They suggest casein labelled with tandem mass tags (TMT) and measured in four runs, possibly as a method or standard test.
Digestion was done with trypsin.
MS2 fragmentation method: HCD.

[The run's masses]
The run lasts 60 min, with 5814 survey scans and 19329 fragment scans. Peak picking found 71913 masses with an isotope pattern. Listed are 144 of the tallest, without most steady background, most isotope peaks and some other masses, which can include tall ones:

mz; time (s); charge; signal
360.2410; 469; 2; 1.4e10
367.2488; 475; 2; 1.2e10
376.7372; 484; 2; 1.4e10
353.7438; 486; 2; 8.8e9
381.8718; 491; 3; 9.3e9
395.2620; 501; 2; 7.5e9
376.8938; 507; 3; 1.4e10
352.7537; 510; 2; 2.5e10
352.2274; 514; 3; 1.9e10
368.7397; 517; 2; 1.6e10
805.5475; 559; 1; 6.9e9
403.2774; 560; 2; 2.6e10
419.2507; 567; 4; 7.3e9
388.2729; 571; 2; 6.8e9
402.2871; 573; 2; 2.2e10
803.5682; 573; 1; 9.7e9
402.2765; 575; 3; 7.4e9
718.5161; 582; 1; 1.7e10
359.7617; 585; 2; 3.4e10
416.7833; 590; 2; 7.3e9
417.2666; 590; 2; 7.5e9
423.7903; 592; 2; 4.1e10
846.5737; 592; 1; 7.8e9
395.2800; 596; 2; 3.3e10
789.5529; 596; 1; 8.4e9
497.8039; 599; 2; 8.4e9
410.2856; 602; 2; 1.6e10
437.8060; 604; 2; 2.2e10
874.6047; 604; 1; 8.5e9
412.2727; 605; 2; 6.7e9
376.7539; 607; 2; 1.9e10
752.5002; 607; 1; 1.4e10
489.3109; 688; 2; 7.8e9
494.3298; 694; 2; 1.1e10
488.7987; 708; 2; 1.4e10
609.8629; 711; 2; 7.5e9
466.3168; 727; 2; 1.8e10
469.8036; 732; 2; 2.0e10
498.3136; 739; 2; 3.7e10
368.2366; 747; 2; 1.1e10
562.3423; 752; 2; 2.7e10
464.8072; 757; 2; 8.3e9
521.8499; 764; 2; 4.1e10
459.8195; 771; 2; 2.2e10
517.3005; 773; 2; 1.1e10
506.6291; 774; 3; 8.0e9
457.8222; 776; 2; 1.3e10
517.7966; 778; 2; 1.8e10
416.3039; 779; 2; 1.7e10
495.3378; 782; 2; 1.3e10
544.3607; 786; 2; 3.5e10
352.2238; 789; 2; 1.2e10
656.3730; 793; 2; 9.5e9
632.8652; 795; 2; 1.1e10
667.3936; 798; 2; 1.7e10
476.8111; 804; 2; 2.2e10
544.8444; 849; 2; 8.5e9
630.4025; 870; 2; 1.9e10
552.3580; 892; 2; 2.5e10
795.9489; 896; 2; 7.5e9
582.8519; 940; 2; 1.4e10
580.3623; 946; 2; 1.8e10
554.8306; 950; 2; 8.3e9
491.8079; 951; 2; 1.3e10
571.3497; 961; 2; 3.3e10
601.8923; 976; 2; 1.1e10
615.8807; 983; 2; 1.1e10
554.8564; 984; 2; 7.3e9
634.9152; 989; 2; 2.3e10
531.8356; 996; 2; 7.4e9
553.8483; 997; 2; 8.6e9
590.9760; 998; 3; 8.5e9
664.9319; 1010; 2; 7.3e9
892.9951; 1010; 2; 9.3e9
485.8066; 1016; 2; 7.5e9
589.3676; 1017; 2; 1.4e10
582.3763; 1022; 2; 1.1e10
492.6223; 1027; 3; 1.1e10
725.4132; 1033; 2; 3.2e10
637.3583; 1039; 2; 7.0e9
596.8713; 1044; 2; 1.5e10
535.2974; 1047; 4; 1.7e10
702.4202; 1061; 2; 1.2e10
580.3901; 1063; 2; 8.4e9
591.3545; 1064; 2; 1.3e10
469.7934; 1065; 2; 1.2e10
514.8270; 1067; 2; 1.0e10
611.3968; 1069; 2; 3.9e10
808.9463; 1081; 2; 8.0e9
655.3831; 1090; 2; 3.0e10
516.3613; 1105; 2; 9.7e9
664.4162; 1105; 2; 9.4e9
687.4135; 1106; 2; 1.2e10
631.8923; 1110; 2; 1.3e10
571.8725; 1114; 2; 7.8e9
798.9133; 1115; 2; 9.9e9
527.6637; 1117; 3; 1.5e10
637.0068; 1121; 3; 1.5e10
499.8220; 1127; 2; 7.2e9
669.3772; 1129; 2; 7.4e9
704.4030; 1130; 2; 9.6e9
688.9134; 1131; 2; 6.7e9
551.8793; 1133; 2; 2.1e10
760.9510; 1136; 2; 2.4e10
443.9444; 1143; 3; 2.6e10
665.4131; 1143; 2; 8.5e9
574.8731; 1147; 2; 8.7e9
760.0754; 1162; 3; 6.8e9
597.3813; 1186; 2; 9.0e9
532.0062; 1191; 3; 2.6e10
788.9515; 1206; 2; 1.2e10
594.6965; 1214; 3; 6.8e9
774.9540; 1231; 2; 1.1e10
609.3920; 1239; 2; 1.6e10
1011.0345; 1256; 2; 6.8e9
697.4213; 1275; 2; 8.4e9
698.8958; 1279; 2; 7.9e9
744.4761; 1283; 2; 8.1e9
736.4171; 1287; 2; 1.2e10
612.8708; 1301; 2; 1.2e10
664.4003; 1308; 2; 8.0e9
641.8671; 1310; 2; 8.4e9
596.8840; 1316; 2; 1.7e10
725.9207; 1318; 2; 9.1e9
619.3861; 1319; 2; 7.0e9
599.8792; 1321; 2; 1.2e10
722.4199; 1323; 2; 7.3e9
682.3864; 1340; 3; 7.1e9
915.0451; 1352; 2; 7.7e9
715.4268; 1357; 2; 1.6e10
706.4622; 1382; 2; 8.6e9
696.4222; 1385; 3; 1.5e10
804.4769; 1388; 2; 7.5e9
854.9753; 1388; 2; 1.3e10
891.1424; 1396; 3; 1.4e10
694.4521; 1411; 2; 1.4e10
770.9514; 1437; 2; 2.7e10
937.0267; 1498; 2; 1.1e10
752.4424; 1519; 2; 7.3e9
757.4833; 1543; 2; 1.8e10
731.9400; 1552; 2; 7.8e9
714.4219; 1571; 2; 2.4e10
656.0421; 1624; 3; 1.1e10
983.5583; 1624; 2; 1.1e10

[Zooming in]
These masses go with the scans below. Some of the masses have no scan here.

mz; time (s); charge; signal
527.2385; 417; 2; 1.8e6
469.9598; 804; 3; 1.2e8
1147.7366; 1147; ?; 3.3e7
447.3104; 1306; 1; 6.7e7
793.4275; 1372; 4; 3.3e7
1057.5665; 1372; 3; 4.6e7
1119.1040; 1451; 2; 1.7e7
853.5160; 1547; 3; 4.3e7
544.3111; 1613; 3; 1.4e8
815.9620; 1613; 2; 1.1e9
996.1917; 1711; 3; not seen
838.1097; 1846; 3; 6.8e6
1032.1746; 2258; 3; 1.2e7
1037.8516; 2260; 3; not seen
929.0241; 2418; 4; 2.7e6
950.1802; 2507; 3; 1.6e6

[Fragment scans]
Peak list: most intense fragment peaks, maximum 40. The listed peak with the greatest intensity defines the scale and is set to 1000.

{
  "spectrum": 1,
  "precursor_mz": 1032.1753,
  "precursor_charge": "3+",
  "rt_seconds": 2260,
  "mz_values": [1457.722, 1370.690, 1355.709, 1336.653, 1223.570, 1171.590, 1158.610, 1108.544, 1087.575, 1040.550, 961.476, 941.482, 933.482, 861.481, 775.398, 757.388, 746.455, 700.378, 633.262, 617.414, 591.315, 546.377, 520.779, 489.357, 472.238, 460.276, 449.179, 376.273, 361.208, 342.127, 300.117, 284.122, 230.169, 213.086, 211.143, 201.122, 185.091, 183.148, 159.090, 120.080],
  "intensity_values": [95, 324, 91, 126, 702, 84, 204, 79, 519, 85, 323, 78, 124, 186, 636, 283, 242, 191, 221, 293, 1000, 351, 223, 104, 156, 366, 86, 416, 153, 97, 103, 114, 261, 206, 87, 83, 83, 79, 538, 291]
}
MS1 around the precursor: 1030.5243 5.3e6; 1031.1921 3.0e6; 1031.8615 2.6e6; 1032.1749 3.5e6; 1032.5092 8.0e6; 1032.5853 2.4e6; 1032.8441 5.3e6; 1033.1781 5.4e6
ID: [+229.1629]-MVMPSWFDLMGLSPDAPEDEAGIK[+229.1629] (99%)
Peak identities:
120.080  imm. F
159.090  imm. W
185.091  int(PS)
201.122  int(LS)
213.086  int(PD)
230.169  intact tag
284.122  int(PDA)
300.117  int(SPD)
342.127  int(PED)
361.208  b1
376.273  y1
449.179  int(WFD)
460.276  b2
489.357  y2
546.377  y3
591.315  b3
617.414  y4
633.262  int(PSWFD)
746.455  y5
757.388  b5-18
775.398  b5
861.481  y6
933.482  a6
961.476  b6
1087.575  y8
1108.544  b7
1158.610  y9
1223.570  b8
1336.653  b9
1370.690  y11
1457.722  y12

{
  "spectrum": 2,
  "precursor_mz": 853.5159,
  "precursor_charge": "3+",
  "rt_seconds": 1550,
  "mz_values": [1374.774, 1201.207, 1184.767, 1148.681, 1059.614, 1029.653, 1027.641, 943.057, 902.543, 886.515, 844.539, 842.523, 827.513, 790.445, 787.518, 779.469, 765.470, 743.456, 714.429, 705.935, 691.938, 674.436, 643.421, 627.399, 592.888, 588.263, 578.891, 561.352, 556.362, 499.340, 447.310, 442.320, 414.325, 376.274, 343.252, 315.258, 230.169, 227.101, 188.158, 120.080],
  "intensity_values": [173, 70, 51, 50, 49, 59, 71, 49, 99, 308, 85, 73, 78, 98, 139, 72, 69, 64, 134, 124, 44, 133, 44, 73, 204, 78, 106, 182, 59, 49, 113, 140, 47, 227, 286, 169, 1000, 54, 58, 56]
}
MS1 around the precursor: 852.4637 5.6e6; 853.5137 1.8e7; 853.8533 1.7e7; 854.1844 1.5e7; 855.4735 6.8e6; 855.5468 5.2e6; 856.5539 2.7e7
ID: [+229.1629]-LVGGASLK[+229.1629]PEFVDIINAK[+229.1629] (99%)
Peak identities:
120.080  imm. F
227.101  int(PE)
230.169  intact tag
315.258  a1
343.252  b1
376.274  y1
414.325  a2
442.320  b2
447.310  y2
499.340  b3
556.362  b4
561.352  y3
588.263  int(PEFVD)
592.888  b8^2+
627.399  b5
674.436  y4
705.935  b10^2+
714.429  b6
779.469  b11^2+
787.518  y5
827.513  b7
886.515  b13^2+
902.543  y6
943.057  b14^2+
1148.681  y8
1184.767  b8
1374.774  y10

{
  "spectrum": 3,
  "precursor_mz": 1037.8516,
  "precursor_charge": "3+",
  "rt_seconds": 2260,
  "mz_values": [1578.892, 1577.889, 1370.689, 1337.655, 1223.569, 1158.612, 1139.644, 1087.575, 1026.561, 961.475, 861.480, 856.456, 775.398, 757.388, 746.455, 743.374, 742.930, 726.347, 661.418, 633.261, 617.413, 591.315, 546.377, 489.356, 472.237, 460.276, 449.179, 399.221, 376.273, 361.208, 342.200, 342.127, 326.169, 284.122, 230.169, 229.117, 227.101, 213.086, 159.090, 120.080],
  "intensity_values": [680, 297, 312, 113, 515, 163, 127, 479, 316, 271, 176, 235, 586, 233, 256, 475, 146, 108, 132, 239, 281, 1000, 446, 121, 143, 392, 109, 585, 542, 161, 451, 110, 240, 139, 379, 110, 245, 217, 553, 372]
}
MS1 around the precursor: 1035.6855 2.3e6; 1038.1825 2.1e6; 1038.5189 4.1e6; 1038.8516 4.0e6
ID: [+229.1629]-MVMPSWFDLM[+15.9949]GLSPDAPEDEAGIK[+229.1629] at M+1 (90%)
Peak identities:
120.080  imm. F
159.090  imm. W
213.086  int(PD)
227.101  int(PE)
229.117  int(DL)
230.169  intact tag
284.122  int(PDA)
342.127  int(PED)
361.208  b1
376.273  y1
449.179  int(WFD)
460.276  b2
489.356  y2
546.377  y3
591.315  b3
617.413  y4
633.261  int(PSWFD)
746.455  y5
757.388  b5-18
775.398  b5
861.480  y6
961.475  b6
1087.575  y8
1158.612  y9
1223.569  b8
1370.689  y11

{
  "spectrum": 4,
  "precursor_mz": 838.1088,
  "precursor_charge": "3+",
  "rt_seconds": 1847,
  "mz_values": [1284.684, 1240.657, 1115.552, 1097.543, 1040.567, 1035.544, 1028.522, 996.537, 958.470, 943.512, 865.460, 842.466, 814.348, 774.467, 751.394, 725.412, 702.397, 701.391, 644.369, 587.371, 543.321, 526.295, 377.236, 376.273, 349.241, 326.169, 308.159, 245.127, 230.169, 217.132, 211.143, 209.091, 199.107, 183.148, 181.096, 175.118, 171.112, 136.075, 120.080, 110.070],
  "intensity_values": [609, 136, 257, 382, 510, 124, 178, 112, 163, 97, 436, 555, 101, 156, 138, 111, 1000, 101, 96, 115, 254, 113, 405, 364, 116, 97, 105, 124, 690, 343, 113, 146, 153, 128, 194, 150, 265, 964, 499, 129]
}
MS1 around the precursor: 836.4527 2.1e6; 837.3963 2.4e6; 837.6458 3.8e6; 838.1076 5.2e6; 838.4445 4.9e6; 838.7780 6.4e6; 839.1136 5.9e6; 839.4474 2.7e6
ID: [+229.1629]-FPLDYYSIPFPTPTTPLTGR (99%)
Peak identities:
120.080  imm. F
136.075  imm. Y
171.112  int(PT-28)
175.118  y1
181.096  int(PT-18)
183.148  int(PL-28)
199.107  int(PT)
211.143  int(PL)
217.132  int(PF-28)
230.169  intact tag
245.127  int(PF)
326.169  int(PLD)
349.241  a1
377.236  b1
526.295  y5-17
543.321  y5
587.371  b3
644.369  y6
702.397  b4
842.466  y8
865.460  b5
943.512  y9
1028.522  b6
1040.567  y10
1097.543  b7-18
1115.552  b7
1284.684  y12

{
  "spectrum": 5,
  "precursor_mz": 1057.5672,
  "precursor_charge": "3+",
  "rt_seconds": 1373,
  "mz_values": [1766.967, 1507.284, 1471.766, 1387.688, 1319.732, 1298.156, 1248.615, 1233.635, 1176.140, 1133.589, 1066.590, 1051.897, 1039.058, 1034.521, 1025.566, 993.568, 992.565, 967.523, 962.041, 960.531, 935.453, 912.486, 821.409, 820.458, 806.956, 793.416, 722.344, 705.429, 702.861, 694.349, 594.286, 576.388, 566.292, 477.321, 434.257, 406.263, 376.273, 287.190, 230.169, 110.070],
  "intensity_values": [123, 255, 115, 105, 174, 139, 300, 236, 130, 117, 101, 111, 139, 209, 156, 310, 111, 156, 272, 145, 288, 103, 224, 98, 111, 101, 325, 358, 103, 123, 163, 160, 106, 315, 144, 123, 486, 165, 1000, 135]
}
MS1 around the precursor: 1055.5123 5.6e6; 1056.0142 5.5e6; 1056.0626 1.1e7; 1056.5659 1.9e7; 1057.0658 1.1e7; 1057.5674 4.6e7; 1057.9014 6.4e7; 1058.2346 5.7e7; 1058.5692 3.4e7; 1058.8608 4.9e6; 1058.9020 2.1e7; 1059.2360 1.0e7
ID: [+229.1629]-GFC[+57.0215]QVNVVDRPGPPVGPVVFDEVTK[+229.1629] (99%)
Peak identities:
230.169  intact tag
287.190  b1
376.273  y1
406.263  a2
434.257  b2
477.321  y2
566.292  a3
576.388  y3
594.286  b3
694.349  b10-17^2+
702.861  b10^2+
705.429  y4
722.344  b4
793.416  a5
806.956  y13^2+
820.458  y5
821.409  b5
935.453  b6
962.041  y16^2+
967.523  y6
1034.521  b7
1051.897  parent-17^3+
1066.590  y7
1133.589  b8
1233.635  b21^2+
1248.615  b9
1298.156  b22^2+
1319.732  y10
1387.688  b10-17
1766.967  y15

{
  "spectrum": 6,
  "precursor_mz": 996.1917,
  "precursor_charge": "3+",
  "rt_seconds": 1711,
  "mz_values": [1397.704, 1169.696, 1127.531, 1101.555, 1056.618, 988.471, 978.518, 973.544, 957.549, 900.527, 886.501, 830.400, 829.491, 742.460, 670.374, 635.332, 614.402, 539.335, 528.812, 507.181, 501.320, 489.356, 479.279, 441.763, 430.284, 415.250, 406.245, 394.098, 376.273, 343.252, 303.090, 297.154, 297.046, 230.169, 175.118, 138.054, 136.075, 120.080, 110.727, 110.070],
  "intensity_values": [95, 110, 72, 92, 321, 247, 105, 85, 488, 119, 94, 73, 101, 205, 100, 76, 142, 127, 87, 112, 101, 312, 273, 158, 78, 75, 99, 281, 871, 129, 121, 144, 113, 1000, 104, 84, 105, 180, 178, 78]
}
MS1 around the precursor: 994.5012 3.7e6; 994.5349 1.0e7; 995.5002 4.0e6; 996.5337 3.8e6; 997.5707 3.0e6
ID: [+229.1629]-ISALQSAGVIVSM[+15.9949]SPAQLGTC[+57.0215]MYK[+229.1629] (99%)
Peak identities:
136.075  imm. Y
230.169  intact tag
297.154  int(PAQ)
343.252  b1
376.273  y1
430.284  b2
501.320  b3
539.335  y2
614.402  b4
670.374  y3
742.460  b5
829.491  b6
830.400  y4
900.527  b7
957.549  b8
988.471  y6
1056.618  b9
1101.555  y7
1169.696  b10
1397.704  y10

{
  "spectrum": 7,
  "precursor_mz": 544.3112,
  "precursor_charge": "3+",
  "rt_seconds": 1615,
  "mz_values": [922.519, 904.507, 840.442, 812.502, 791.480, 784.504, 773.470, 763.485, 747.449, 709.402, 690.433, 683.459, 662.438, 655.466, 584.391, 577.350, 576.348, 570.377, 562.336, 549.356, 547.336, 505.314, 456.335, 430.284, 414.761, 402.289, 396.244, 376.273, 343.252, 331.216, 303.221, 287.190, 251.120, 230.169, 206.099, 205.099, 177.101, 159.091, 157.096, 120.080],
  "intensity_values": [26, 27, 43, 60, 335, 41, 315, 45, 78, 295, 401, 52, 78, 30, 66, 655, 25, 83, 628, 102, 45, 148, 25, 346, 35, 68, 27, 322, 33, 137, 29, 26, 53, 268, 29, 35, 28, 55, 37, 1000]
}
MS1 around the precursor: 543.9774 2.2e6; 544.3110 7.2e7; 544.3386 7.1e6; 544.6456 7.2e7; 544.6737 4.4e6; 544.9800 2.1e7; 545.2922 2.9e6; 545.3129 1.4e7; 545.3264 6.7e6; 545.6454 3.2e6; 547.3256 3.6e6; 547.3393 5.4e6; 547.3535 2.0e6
ID: [+229.1629]-TVFLTMFGEK[+229.1629] (99%)
Peak identities:
120.080  imm. F
230.169  intact tag
303.221  a1
331.216  b1
376.273  y1
402.289  a2
430.284  b2
505.314  y2
549.356  a3
562.336  y3
577.350  b3
662.438  a4
690.433  b4
709.402  y4
763.485  a5
773.470  b5-18
791.480  b5
840.442  y5
904.507  b6-18
922.519  b6

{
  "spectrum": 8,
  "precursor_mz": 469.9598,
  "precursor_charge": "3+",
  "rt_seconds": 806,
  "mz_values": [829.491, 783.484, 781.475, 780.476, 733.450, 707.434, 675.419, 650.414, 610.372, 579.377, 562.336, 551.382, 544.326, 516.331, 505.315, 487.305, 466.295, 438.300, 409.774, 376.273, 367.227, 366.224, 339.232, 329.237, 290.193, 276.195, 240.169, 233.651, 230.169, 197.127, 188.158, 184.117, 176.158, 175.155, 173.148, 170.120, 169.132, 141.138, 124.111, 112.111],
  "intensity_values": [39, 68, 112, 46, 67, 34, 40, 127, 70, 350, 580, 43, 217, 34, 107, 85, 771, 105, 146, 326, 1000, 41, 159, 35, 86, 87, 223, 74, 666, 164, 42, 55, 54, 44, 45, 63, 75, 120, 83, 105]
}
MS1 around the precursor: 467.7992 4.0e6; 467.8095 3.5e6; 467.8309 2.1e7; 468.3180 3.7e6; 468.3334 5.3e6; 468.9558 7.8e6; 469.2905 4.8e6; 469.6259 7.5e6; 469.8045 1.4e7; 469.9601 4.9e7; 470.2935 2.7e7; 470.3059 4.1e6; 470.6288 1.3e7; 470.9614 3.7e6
ID: [+229.1629]-HVLAT[-18.0106]LGEK[+229.1629] (90%)
Peak identities:
169.132  int(T[-18.0106]L-28)
184.117  b1^2+
197.127  int(T[-18.0106]L)
230.169  intact tag
233.651  b2^2+
290.193  b3^2+
339.232  a1
367.227  b1
376.273  y1
438.300  a2
466.295  b2
487.305  y2-18
505.315  y2
544.326  y3-18
551.382  a3
562.336  y3
579.377  b3
650.414  b4
675.419  y4
733.450  b5
829.491  y6

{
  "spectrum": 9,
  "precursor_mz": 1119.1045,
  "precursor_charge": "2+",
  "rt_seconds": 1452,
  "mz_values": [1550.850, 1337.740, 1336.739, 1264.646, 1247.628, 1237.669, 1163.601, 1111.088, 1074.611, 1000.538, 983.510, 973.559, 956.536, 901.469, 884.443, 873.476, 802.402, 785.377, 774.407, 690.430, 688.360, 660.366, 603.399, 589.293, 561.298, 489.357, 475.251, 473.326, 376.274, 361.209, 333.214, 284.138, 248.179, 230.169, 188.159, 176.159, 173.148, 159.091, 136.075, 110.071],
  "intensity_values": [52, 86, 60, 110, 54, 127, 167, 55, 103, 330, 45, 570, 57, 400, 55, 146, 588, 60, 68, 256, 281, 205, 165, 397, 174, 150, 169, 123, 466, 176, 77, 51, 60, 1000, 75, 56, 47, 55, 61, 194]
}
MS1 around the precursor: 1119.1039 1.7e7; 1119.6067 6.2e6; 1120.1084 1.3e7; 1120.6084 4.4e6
ID: [+229.1629]-MNNVNVVYTPWSNLK[+229.1629] (99%)
Peak identities:
136.075  imm. Y
159.091  imm. W
230.169  intact tag
284.138  int(PW)
333.214  a1
361.209  b1
376.274  y1
475.251  b2
489.357  y2
561.298  a3
589.293  b3
603.399  y3
660.366  a4
688.360  b4
690.430  y4
774.407  a5
785.377  b5-17
802.402  b5
873.476  y13-17^2+
884.443  b6-17
901.469  b6
956.536  y6-17
973.559  y6
983.510  b7-17
1000.538  b7
1074.611  y7
1163.601  b8
1237.669  y8
1247.628  b9-17
1264.646  b9
1336.739  y9
1337.740  y9 iso1

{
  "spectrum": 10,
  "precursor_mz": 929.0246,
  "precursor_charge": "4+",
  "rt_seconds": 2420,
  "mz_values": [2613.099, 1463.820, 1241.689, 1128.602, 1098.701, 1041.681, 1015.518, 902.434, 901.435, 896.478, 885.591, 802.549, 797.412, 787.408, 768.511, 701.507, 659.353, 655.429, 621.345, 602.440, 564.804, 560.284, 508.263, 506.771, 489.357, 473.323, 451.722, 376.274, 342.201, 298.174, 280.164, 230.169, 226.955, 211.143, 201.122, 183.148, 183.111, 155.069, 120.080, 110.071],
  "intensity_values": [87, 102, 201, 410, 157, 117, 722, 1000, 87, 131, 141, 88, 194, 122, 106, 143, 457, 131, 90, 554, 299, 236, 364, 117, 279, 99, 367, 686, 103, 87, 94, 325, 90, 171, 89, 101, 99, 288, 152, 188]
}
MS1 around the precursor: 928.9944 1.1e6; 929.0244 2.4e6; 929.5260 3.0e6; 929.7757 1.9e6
ID: [+229.1629]-SENVQDLLLLDVTPLSLGIETAGGVM[+15.9949]TVLIK[+229.1629] (90%)
Peak identities:
183.111  int(VT-18)
183.148  int(PL-28)
201.122  int(VT)
211.143  int(PL)
230.169  intact tag
280.164  int(VTP-18)
298.174  int(VTP)
342.201  int(DLL)
376.274  y1
489.357  y2
560.284  b3
602.440  y3
659.353  b4
701.507  y4
787.408  b5
802.549  y5
885.591  y6-64
902.434  b6
1015.518  b7
1041.681  y8-64
1098.701  y9-64
1128.602  b8
1241.689  b9
1463.820  y12

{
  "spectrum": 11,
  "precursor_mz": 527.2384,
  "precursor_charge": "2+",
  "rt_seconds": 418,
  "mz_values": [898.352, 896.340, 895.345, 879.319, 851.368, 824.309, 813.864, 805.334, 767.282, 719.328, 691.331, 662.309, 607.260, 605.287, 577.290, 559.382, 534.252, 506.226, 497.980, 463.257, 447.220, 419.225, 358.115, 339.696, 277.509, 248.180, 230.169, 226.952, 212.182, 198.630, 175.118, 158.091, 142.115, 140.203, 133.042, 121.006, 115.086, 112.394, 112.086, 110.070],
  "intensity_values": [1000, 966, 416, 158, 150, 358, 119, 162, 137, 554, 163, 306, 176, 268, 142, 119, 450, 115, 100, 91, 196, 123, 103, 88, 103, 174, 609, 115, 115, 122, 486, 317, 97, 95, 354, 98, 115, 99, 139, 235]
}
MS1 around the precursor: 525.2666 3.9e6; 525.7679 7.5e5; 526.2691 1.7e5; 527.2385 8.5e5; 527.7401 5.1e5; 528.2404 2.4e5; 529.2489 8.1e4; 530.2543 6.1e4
ID: [+229.1629]-GC[+57.0215]SAGGC[+57.0215]R (99%)
Peak identities:
112.086  imm. R-17
133.042  imm. C(cam)
158.091  y1-17
175.118  y1
230.169  intact tag
419.225  a2
447.220  b2
534.252  b3
577.290  a4
605.287  b4
607.260  y6
662.309  b5
691.331  a6
719.328  b6
767.282  y7

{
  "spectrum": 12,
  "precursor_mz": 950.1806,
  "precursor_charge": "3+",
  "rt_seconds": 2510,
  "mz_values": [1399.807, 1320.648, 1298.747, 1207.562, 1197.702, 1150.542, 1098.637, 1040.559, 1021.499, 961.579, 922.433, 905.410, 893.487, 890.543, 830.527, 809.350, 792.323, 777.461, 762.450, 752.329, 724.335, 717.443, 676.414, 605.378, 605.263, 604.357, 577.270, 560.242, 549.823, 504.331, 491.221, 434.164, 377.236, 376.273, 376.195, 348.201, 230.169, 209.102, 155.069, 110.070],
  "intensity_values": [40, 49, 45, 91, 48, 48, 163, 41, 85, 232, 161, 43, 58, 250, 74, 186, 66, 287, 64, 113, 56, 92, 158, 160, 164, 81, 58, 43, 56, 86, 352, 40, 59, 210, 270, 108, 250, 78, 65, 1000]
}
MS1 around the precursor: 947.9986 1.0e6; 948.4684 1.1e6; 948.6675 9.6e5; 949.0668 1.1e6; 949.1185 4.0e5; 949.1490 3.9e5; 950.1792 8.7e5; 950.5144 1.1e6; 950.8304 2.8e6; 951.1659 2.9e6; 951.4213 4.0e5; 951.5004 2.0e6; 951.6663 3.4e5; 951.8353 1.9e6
ID: [+229.1629]-FVQLINTVLNGDQHFMSALDK[+229.1629] (90%)
Peak identities:
110.070  imm. H
230.169  intact tag
376.273  y1
377.236  b1
604.357  b3
717.443  b4
762.450  y5
830.527  b5
893.487  y6
1040.559  y7

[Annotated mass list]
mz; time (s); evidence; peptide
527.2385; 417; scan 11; [+229.1629]-GC[+57.0215]SAGGC[+57.0215]R
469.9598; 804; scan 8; [+229.1629]-HVLAT[-18.0106]LGEK[+229.1629]
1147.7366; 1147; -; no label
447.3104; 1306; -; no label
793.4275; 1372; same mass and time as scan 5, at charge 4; [+229.1629]-GFC[+57.0215]QVNVVDRPGPPVGPVVFDEVTK[+229.1629]
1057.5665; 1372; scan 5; [+229.1629]-GFC[+57.0215]QVNVVDRPGPPVGPVVFDEVTK[+229.1629]
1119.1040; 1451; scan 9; [+229.1629]-MNNVNVVYTPWSNLK[+229.1629]
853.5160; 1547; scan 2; [+229.1629]-LVGGASLK[+229.1629]PEFVDIINAK[+229.1629]
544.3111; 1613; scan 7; [+229.1629]-TVFLTMFGEK[+229.1629]
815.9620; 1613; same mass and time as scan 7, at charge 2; [+229.1629]-TVFLTMFGEK[+229.1629]
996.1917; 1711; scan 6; [+229.1629]-ISALQSAGVIVSM[+15.9949]SPAQLGTC[+57.0215]MYK[+229.1629]
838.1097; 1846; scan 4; [+229.1629]-FPLDYYSIPFPTPTTPLTGR
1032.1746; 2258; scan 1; [+229.1629]-MVMPSWFDLMGLSPDAPEDEAGIK[+229.1629]
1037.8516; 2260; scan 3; [+229.1629]-MVMPSWFDLM[+15.9949]GLSPDAPEDEAGIK[+229.1629] at M+1
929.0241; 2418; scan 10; [+229.1629]-SENVQDLLLLDVTPLSLGIETAGGVM[+15.9949]TVLIK[+229.1629]
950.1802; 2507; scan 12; [+229.1629]-FVQLINTVLNGDQHFMSALDK[+229.1629]